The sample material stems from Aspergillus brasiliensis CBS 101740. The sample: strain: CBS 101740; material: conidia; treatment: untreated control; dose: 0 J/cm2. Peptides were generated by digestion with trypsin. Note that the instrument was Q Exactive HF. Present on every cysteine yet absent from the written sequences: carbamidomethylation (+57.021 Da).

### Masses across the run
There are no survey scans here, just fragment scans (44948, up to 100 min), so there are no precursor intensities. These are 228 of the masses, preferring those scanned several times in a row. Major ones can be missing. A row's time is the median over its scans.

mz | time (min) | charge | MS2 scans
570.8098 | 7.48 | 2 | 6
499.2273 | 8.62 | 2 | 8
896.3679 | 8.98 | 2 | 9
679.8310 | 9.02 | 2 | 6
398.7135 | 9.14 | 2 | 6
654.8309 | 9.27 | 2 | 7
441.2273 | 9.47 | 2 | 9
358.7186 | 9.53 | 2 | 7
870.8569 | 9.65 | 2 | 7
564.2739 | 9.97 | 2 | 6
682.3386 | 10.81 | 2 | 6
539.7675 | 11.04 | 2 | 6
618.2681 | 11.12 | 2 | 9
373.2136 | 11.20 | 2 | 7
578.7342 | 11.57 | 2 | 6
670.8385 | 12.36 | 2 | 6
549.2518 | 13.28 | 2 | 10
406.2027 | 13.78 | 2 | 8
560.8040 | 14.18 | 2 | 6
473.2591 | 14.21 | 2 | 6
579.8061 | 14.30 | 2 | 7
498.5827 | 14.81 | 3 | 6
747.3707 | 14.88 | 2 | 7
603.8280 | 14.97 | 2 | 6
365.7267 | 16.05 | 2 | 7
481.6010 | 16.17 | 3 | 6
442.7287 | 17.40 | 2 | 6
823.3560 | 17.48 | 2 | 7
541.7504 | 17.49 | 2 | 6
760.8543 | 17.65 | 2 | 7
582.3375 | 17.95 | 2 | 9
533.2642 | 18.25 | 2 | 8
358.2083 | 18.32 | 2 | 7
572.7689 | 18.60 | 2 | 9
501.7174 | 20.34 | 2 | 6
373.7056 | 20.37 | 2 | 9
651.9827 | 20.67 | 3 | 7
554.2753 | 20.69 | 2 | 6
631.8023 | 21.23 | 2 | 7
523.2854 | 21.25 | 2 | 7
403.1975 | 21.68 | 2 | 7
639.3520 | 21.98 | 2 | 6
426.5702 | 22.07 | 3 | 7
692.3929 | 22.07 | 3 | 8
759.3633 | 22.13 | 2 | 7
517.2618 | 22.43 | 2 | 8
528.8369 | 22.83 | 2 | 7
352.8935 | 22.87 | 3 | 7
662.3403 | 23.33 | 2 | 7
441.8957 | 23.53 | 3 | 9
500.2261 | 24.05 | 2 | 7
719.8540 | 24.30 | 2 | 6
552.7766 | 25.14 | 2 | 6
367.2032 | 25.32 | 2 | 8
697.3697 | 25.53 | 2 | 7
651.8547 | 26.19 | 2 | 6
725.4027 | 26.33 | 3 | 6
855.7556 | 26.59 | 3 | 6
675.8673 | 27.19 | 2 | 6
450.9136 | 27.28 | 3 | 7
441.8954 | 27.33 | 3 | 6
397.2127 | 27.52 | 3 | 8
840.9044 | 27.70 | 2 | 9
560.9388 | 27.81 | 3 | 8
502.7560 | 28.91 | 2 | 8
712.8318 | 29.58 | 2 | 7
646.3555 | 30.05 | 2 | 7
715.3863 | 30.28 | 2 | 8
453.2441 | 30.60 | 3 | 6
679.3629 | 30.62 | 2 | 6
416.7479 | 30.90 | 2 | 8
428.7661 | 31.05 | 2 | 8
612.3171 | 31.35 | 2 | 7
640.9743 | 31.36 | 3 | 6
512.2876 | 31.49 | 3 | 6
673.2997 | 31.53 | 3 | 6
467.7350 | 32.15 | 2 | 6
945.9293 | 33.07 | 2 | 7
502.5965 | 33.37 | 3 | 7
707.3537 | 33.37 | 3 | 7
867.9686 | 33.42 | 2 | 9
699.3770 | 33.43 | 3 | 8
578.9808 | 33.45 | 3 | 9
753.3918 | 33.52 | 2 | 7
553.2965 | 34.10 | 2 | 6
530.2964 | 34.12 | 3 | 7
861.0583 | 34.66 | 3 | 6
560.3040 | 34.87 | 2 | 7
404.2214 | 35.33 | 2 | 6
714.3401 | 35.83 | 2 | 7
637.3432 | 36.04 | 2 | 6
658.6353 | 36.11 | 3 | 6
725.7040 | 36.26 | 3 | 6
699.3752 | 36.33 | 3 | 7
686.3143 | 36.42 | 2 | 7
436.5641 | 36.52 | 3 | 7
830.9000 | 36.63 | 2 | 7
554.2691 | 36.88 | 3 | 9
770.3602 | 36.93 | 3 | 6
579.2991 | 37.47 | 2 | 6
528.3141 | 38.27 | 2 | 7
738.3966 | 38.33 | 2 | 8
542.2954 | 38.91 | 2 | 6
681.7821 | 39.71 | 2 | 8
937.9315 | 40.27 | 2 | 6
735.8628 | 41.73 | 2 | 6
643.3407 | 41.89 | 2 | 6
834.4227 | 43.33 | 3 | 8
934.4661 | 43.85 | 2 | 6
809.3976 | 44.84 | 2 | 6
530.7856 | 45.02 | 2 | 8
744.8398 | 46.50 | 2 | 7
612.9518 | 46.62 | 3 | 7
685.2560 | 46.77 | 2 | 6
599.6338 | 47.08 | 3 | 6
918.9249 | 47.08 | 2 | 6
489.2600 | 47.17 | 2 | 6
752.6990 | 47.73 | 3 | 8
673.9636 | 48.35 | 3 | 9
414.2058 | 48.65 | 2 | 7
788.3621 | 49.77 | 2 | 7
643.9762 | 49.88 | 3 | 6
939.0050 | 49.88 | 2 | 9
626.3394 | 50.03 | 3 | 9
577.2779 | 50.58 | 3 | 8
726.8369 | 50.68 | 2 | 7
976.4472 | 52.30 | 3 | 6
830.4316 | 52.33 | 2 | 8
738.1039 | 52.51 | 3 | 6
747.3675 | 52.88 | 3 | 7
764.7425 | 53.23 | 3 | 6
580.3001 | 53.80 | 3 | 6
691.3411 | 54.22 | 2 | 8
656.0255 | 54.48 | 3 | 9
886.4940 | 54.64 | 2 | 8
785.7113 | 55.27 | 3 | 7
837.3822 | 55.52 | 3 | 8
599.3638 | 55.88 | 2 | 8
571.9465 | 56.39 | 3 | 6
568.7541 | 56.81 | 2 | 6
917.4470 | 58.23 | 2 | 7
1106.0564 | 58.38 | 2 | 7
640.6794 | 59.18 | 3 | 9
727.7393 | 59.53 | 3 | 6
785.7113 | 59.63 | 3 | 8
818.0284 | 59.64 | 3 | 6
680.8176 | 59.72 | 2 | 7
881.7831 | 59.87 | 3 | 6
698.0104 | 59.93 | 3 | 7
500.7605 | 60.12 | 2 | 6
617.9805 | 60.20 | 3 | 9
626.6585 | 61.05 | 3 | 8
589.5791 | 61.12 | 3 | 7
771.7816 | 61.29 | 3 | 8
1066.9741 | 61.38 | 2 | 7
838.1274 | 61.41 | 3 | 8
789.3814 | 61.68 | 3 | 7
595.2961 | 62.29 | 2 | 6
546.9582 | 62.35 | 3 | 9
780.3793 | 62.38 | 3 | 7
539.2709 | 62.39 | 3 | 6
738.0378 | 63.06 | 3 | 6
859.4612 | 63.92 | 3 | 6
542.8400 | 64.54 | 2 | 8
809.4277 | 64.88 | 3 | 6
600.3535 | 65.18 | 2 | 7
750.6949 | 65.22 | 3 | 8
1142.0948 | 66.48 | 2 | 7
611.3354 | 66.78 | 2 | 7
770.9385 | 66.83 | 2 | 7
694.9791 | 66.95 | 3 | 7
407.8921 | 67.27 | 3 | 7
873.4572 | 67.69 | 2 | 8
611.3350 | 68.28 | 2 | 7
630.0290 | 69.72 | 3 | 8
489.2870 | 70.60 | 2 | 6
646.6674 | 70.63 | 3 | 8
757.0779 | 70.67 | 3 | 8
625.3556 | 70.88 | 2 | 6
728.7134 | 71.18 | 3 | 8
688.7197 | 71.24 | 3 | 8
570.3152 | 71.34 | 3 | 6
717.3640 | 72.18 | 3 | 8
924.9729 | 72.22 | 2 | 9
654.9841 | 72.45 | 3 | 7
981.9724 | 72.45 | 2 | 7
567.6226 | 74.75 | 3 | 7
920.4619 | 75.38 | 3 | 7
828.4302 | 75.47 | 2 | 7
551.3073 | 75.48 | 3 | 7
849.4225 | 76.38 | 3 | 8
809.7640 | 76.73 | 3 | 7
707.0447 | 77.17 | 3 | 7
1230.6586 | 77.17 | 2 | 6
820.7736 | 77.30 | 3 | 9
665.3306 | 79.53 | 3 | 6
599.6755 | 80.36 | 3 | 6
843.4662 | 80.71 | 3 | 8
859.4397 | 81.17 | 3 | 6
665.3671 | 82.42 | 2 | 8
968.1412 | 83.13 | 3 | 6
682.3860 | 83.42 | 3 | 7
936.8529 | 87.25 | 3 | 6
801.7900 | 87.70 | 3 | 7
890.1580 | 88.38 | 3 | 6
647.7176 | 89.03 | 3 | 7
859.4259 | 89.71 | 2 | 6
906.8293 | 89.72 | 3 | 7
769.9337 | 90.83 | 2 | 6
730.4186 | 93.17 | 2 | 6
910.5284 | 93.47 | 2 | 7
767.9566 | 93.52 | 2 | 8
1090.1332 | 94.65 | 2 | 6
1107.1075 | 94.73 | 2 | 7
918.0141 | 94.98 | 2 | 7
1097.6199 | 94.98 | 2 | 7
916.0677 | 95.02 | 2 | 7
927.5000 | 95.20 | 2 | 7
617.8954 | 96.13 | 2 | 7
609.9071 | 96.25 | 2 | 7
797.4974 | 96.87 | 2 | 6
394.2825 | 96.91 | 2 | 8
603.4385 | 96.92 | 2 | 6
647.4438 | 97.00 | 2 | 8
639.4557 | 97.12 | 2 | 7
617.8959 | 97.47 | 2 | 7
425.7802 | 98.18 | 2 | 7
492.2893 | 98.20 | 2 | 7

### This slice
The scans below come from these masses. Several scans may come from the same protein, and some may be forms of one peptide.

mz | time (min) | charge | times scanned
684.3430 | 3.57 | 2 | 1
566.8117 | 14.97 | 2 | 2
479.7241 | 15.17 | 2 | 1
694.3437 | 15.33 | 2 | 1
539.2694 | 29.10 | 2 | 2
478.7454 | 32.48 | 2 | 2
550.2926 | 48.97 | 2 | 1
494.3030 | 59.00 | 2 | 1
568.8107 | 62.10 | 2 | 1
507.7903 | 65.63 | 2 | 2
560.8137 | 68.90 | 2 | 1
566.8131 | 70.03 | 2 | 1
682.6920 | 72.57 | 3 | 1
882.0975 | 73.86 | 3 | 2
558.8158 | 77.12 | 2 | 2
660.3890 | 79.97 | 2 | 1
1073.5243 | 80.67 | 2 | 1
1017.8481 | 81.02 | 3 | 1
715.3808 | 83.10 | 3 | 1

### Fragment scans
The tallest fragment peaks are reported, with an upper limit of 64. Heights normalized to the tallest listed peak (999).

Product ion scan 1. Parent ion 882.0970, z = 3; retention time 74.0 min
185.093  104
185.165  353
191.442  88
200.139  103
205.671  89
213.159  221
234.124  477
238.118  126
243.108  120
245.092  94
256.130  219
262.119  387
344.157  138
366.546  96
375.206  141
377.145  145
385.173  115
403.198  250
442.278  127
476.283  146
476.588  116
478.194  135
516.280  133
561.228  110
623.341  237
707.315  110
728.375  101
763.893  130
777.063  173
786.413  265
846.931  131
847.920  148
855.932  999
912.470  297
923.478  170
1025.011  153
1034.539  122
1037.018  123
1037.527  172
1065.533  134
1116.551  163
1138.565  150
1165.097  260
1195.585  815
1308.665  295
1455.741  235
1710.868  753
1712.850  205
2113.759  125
Peptide: NFDTTQNIPSAFIGTNHYFLTSR
Assignment confidence: 99%
Protein: Uncharacterized protein (ASPBRDRAFT_123856, A0A1L9UM59)
Annotated peaks: 855.932 -> y15++, 1195.585 -> y10+, 1710.868 -> y15+, 234.124 -> a2+, 262.119 -> b2+, 912.470 -> y16++, 1308.665 -> y11+, 786.413 -> y6+, 403.198 -> internal PSAF, 1455.741 -> y12+, 256.130 -> internal PSA, 1037.527 -> y8+, 923.478 -> y7+, 1025.011 -> y18-NH3++, 1138.565 -> y9+, 476.283 -> y4+, 377.145 -> b3+, 344.157 -> internal TQN, 478.194 -> b4+, 516.280 -> internal PSAFI, 846.931 -> y15-H2O++, 763.893 -> y13++, 238.118 -> internal PSA-H2O, 243.108 -> internal QN, 561.228 -> b5-H2O+, 185.093 -> internal PS, 728.375 -> y12++, 245.092 -> b2-NH3+

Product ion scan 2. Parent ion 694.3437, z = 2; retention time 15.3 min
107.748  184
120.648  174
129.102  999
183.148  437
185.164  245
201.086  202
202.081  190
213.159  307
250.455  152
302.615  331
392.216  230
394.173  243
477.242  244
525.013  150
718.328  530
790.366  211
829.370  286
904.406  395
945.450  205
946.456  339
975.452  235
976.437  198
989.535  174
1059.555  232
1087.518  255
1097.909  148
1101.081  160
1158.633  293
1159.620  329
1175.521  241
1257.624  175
Peptide: IVAEAGGPTDGSASR
Assignment confidence: 90%
Protein: K Homology domain-containing protein (ASPBRDRAFT_249788, A0A1L9V1Q4)
Annotated peaks: 904.406 -> y10+, 213.159 -> b2+, 829.370 -> y9-H2O+, 185.164 -> a2+, 477.242 -> y5+, 1175.521 -> y13+, 975.452 -> y11+, 790.366 -> y8+

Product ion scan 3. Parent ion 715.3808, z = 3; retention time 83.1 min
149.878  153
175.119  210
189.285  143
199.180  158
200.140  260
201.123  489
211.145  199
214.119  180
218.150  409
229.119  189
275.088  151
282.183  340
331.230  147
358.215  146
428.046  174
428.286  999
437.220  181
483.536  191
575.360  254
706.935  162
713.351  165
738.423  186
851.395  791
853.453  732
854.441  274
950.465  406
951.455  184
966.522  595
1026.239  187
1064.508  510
Peptide: WIHEEGVVNILDYFPIAK isolated at M+1
Assignment confidence: 99%
Protein: Uncharacterized protein (ASPBRDRAFT_135349, A0A1L9U7J6)
Annotated peaks: 428.286 -> y4+, 851.395 -> b7+, 853.453 -> y7+, 966.522 -> y8+, 1064.508 -> b9+, 201.123 -> y2-NH3+, 218.150 -> y2+, 950.465 -> b8+, 200.140 -> y2-H2O+, 575.360 -> y5+, 211.145 -> internal PI, 229.119 -> internal LD, 738.423 -> y6+, 214.119 -> internal VN, 331.230 -> y3+

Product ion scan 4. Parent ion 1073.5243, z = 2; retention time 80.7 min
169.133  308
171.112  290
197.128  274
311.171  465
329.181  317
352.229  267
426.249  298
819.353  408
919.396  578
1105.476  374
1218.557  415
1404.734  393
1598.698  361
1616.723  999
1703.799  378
Peptide: GIASISPSVDLWTNYCSFK isolated at M+1
Assignment confidence: 90%
Protein: Pre-mRNA-splicing ATP-dependent RNA helicase PRP28 (ASPBRDRAFT_55768, A0A1L9UHM7)
Annotated peaks: 1616.723 -> y13+, 919.396 -> y7+, 311.171 -> b4-H2O+, 1218.557 -> y9+, 1105.476 -> y8+, 329.181 -> b4+, 171.112 -> b2+

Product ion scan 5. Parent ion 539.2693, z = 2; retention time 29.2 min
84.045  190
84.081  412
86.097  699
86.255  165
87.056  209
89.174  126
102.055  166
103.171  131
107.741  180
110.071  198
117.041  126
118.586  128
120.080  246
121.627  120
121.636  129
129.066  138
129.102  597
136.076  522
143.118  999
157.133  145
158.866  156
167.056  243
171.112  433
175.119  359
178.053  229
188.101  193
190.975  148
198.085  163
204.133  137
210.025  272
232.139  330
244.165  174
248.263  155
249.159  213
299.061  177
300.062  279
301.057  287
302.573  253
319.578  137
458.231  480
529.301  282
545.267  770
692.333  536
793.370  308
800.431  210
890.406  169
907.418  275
Peptide: GINTFSPEGR
Assignment confidence: 99%
Protein: Proteasome subunit alpha type (ASPBRDRAFT_38869, A0A1L9UXY0)
Annotated peaks: 143.118 -> a2+, 545.267 -> y5+, 86.097 -> immonium L/I, 692.333 -> y6+, 458.231 -> y4+, 171.112 -> b2+, 175.119 -> y1+, 232.139 -> y2+, 793.370 -> y7+, 907.418 -> y8+, 120.080 -> immonium F, 87.056 -> immonium N, 84.045 -> immonium E-H2O, 890.406 -> y8-NH3+, 102.055 -> immonium E

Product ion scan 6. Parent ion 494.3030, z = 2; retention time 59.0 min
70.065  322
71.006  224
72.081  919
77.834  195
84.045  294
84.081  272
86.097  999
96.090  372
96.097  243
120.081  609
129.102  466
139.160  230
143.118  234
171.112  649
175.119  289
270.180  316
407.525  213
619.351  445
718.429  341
Peptide: VAVVFSLPR
Assignment confidence: 98%
Protein: Lethal giant larvae (Lgl)-like C-terminal domain-containing protein (ASPBRDRAFT_192307, A0A1L9UWQ2)
Annotated peaks: 86.097 -> immonium L/I, 72.081 -> immonium V, 171.112 -> b2+, 120.081 -> immonium F, 619.351 -> y5+, 718.429 -> y6+, 70.065 -> immonium P, 270.180 -> b3+, 175.119 -> y1+, 143.118 -> a2+

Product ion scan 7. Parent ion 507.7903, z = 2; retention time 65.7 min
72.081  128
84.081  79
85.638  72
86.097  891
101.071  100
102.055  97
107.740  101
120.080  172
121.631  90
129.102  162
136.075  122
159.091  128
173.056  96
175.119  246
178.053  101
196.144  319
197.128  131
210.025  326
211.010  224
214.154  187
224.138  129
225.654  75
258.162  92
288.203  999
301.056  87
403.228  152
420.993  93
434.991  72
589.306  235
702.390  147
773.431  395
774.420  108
Peptide: QLALWDIR
Assignment confidence: 99%
Protein: Coronin (ASPBRDRAFT_665186, A0A1L9UYF9)
Annotated peaks: 288.203 -> y2+, 86.097 -> immonium L/I, 773.431 -> y6+, 175.119 -> y1+, 589.306 -> y4+, 214.154 -> a2+, 403.228 -> y3+, 702.390 -> y5+, 224.138 -> b2-H2O+, 159.091 -> immonium W, 101.071 -> a1+

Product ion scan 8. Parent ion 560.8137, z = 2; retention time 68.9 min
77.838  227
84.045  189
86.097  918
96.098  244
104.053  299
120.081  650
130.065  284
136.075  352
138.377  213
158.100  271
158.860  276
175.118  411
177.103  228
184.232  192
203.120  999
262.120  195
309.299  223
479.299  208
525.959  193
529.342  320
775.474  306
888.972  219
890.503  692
Peptide: MVDFVIQIR
Assignment confidence: 98%
Protein: Uncharacterized protein (ASPBRDRAFT_135349, A0A1L9U7J6)
Annotated peaks: 203.120 -> a2+, 86.097 -> immonium L/I, 890.503 -> y7+, 120.081 -> immonium F, 175.118 -> y1+, 529.342 -> y4+, 775.474 -> y6+, 104.053 -> immonium M, 84.045 -> immonium Q-NH3

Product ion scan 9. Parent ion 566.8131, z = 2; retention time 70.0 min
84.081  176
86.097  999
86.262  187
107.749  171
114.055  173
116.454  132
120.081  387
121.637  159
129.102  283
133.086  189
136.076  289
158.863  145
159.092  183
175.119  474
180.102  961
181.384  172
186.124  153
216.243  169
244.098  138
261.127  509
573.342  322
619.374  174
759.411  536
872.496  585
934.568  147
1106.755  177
Peptide: IM[Oxidation]LWVALDR
Assignment confidence: 99%
Protein: Uncharacterized protein (ASPBRDRAFT_135349, A0A1L9U7J6)
Annotated peaks: 86.097 -> immonium L/I, 872.496 -> y7+, 759.411 -> y6+, 261.127 -> b2+, 175.119 -> y1+, 573.342 -> y5+, 159.092 -> immonium W

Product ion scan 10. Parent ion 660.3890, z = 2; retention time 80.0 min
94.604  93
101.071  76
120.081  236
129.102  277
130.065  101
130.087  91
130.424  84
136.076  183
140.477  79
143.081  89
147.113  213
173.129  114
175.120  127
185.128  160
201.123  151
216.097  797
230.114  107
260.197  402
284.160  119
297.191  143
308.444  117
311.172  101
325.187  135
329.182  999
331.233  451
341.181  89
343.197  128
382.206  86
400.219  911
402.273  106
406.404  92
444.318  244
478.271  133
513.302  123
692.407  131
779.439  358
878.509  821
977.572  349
Peptide: AASLVVSALSFVR
Assignment confidence: 99%
Protein: Choline/carnitine acyltransferase domain-containing protein (ASPBRDRAFT_41383, A0A1L9UPP9)
Annotated peaks: 878.509 -> y8+, 779.439 -> y7+, 977.572 -> y9+, 120.081 -> immonium F, 325.187 -> b4-H2O+, 692.407 -> y6+, 343.197 -> b4+, 175.120 -> y1+, 230.114 -> b3+, 143.081 -> b2+

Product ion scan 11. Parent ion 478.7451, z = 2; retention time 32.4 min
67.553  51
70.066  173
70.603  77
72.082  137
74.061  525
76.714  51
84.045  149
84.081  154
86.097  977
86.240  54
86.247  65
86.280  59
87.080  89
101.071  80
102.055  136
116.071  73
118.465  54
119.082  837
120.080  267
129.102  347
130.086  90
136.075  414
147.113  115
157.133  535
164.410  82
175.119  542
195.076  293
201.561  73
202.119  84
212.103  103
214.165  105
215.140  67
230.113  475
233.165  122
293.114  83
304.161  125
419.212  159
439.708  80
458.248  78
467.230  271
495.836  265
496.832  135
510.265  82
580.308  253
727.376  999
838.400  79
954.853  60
Peptide: TQFLYER
Assignment confidence: 99%
Protein: Pre-mRNA-splicing ATP-dependent RNA helicase PRP28 (ASPBRDRAFT_55768, A0A1L9UHM7)
Annotated peaks: 727.376 -> y5+, 86.097 -> immonium L/I, 175.119 -> y1+, 74.061 -> a1+, 230.113 -> b2+, 136.075 -> immonium Y, 120.080 -> immonium F, 580.308 -> y4+, 419.212 -> y6-H2O++, 84.045 -> immonium E-H2O, 102.055 -> immonium E, 304.161 -> y2+, 212.103 -> b2-H2O+, 202.119 -> a2+, 293.114 -> internal YE, 101.071 -> immonium Q

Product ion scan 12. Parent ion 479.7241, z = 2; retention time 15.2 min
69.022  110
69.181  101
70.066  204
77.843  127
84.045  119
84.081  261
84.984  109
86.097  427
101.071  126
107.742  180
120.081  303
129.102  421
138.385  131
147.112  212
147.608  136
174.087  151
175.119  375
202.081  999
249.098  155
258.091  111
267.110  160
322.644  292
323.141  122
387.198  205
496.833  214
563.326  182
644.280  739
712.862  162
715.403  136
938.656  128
Peptide: SNLPCPDR
Assignment confidence: 55%
Protein: Uncharacterized protein (ASPBRDRAFT_135349, A0A1L9U7J6), if the peptide is right
Annotated peaks: 202.081 -> b2+, 644.280 -> y5+, 86.097 -> immonium L/I, 175.119 -> y1+, 322.644 -> y5++, 387.198 -> y3+, 70.066 -> immonium P, 174.087 -> a2+, 258.091 -> internal PC

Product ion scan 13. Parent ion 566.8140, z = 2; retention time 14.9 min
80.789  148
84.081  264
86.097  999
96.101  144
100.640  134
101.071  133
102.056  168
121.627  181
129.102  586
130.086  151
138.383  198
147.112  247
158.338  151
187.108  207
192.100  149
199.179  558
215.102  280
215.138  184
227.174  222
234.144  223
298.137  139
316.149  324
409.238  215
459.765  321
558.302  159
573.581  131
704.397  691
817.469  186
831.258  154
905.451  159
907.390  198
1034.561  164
Peptide: VDTLGDKGLSK
Assignment confidence: 99%
Protein: Pathogenesis associated protein Cap20 (ASPBRDRAFT_44872, A0A1L9UG54)
Annotated peaks: 86.097 -> immonium L/I, 704.397 -> y7+, 129.102 -> y1-H2O+, 316.149 -> b3+, 459.765 -> y9++, 215.102 -> b2+, 84.081 -> immonium K-NH3, 147.112 -> y1+, 234.144 -> y2+, 409.238 -> y8++, 187.108 -> a2+, 817.469 -> y8+, 215.138 -> internal TL, 558.302 -> precursor-NH3++, 130.086 -> y1-NH3+, 298.137 -> b3-H2O+

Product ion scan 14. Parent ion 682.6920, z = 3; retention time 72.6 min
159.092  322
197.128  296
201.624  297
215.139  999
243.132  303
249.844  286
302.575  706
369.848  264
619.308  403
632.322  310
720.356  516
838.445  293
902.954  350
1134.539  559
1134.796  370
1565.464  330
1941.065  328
Peptide: ELLDSLLKDEGLTANESAK
Assignment confidence: 60%
Protein: Histidine--tRNA ligase, mitochondrial (ASPBRDRAFT_119964, A0A1L9USG8), if the peptide is right
Annotated peaks: 215.139 -> a2+, 1134.539 -> y11+, 720.356 -> y7+, 619.308 -> y6+, 243.132 -> b2+

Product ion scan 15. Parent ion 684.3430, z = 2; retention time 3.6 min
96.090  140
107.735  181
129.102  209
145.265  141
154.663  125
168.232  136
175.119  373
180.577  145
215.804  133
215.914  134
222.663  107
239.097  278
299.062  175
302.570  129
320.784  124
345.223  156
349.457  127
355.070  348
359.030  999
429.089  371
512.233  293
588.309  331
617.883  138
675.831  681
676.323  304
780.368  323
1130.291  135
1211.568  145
Peptide: RGVNTHDNEVAR
Assignment confidence: 75%
Protein: Coronin (ASPBRDRAFT_665186, A0A1L9UYF9), if the peptide is right
Annotated peaks: 675.831 -> precursor-NH3++, 175.119 -> y1+, 588.309 -> y5+, 780.368 -> b7+, 512.233 -> b9++, 345.223 -> y3+, 1211.568 -> y11+

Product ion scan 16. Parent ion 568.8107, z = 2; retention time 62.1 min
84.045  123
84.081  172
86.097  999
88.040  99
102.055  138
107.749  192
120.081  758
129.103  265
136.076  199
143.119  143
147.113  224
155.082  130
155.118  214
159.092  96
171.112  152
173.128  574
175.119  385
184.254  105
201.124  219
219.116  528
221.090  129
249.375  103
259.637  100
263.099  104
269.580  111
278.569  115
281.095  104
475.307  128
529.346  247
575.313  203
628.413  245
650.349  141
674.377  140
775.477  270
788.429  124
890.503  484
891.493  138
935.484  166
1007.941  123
Against scan 8, the neutral mass is about 15.99 Da heavier. The peaks in common include scan 8's y1+, y4+, y6+ and y7+.
Peptide: M[Oxidation]VDFVIQIR
Assignment confidence: 99%
Protein: Uncharacterized protein (ASPBRDRAFT_135349, A0A1L9U7J6)
Annotated peaks: 86.097 -> immonium L/I, 120.081 -> immonium F, 219.116 -> a2+, 890.503 -> y7+, 175.119 -> y1+, 775.477 -> y6+, 529.346 -> y4+, 628.413 -> y5+, 84.045 -> immonium Q-NH3, 88.040 -> immonium D

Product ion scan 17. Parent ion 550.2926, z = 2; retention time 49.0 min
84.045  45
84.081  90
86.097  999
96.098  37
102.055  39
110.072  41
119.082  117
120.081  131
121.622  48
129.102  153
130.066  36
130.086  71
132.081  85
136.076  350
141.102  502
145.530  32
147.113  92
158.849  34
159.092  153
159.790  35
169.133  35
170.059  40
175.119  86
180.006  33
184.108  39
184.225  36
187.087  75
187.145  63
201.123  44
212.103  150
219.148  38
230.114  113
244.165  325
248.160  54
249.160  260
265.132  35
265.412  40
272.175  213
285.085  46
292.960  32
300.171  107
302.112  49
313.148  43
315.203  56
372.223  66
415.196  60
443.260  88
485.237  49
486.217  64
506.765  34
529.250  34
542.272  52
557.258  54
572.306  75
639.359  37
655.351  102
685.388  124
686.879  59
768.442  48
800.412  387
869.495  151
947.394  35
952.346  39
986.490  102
Peptide: IWDIEAGAPK
Assignment confidence: 99%
Protein: Coronin (ASPBRDRAFT_665186, A0A1L9UYF9)
Annotated peaks: 86.097 -> immonium L/I, 800.412 -> y8+, 244.165 -> y2+, 272.175 -> a2+, 129.102 -> y1-H2O+, 159.092 -> immonium W, 685.388 -> y7+, 300.171 -> b2+, 986.490 -> y9+, 147.113 -> y1+, 84.081 -> immonium K-NH3, 443.260 -> y5+, 572.306 -> y6+, 130.086 -> y1-NH3+, 372.223 -> y4+, 415.196 -> b3+, 315.203 -> y3+, 302.112 -> internal WD, 485.237 -> y9-NH3++, 84.045 -> immonium E-H2O, 102.055 -> immonium E

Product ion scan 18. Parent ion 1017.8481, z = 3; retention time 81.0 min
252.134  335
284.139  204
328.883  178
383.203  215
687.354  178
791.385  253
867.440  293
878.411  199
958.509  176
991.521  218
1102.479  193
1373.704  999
Peptide: IVDNSPAAVDPSEPATIPWVLSGTSDNVAK isolated at M+1
Assignment confidence: 55%
Protein: K Homology domain-containing protein (ASPBRDRAFT_249788, A0A1L9V1Q4), if the peptide is right
Annotated peaks: 1373.704 -> y13+, 867.440 -> b9+, 791.385 -> y8+, 991.521 -> y10+, 383.203 -> internal PWV, 284.139 -> internal PW, 878.411 -> y9+, 687.354 -> y13++

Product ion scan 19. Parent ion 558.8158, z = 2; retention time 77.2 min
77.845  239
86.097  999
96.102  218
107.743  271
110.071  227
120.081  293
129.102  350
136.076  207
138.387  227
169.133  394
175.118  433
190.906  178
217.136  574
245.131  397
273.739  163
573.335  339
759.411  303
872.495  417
Against scan 9, this peptide measures about 15.99 Da lighter. The peaks in common include that scan's y1+, y5+, y6+ and y7+. Moved by the same mass: scan 9's b2+ to 245.131.
Peptide: IMLWVALDR
Assignment confidence: 99%
Protein: Uncharacterized protein (ASPBRDRAFT_135349, A0A1L9U7J6)
Annotated peaks: 86.097 -> immonium L/I, 217.136 -> a2+, 175.118 -> y1+, 872.495 -> y7+, 245.131 -> b2+, 573.335 -> y5+, 759.411 -> y6+

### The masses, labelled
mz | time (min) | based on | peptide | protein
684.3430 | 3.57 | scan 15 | RGVNTHDNEVAR (uncertain) | Coronin (A0A1L9UYF9), if the peptide is right
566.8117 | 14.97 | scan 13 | VDTLGDKGLSK | Pathogenesis associated protein Cap20 (A0A1L9UG54)
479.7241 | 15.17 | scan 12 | SNLPCPDR (uncertain) | Uncharacterized protein (A0A1L9U7J6), if the peptide is right
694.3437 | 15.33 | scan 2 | IVAEAGGPTDGSASR | K Homology domain-containing protein (A0A1L9V1Q4)
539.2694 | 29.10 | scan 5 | GINTFSPEGR | Proteasome subunit alpha type (A0A1L9UXY0)
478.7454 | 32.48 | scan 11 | TQFLYER | Pre-mRNA-splicing ATP-dependent RNA helicase PRP28 (A0A1L9UHM7)
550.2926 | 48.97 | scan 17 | IWDIEAGAPK | Coronin (A0A1L9UYF9)
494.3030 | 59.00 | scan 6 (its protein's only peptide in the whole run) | VAVVFSLPR | Lethal giant larvae (Lgl)-like C-terminal domain-containing protein (A0A1L9UWQ2) (rests on one peptide)
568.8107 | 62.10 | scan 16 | M[Oxidation]VDFVIQIR | Uncharacterized protein (A0A1L9U7J6)
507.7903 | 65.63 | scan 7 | QLALWDIR | Coronin (A0A1L9UYF9)
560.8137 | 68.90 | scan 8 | MVDFVIQIR | Uncharacterized protein (A0A1L9U7J6)
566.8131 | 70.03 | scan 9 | IM[Oxidation]LWVALDR | Uncharacterized protein (A0A1L9U7J6)
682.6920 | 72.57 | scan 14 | ELLDSLLKDEGLTANESAK (uncertain) | Histidine--tRNA ligase, mitochondrial (A0A1L9USG8), if the peptide is right
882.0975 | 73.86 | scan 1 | NFDTTQNIPSAFIGTNHYFLTSR | Uncharacterized protein (A0A1L9UM59)
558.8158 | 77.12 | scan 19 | IMLWVALDR | Uncharacterized protein (A0A1L9U7J6)
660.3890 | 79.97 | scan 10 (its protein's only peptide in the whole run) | AASLVVSALSFVR | Choline/carnitine acyltransferase domain-containing protein (A0A1L9UPP9) (rests on one peptide)
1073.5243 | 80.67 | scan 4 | GIASISPSVDLWTNYCSFK isolated at M+1 | Pre-mRNA-splicing ATP-dependent RNA helicase PRP28 (A0A1L9UHM7)
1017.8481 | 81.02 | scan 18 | IVDNSPAAVDPSEPATIPWVLSGTSDNVAK isolated at M+1 (uncertain) | K Homology domain-containing protein (A0A1L9V1Q4), if the peptide is right
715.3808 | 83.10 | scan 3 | WIHEEGVVNILDYFPIAK isolated at M+1 | Uncharacterized protein (A0A1L9U7J6)

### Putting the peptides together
- Scans 3, 8, 9, 16 and 19: 3 peptides of Uncharacterized protein (ASPBRDRAFT_135349, A0A1L9U7J6). These scans cover residues 85-102, 442-450 and 472-480 of its 680 residues. Scan 12 may belong here too.
- Scans 4 and 11: 2 peptides of Pre-mRNA-splicing ATP-dependent RNA helicase PRP28 (ASPBRDRAFT_55768, A0A1L9UHM7). These scans cover residues 100-118 and 296-302 of its 1395 residues.
- Scans 7 and 17: 2 peptides of Coronin (ASPBRDRAFT_665186, A0A1L9UYF9). These scans cover residues 166-175 and 251-258 of its 595 residues. Scan 15 may belong here too.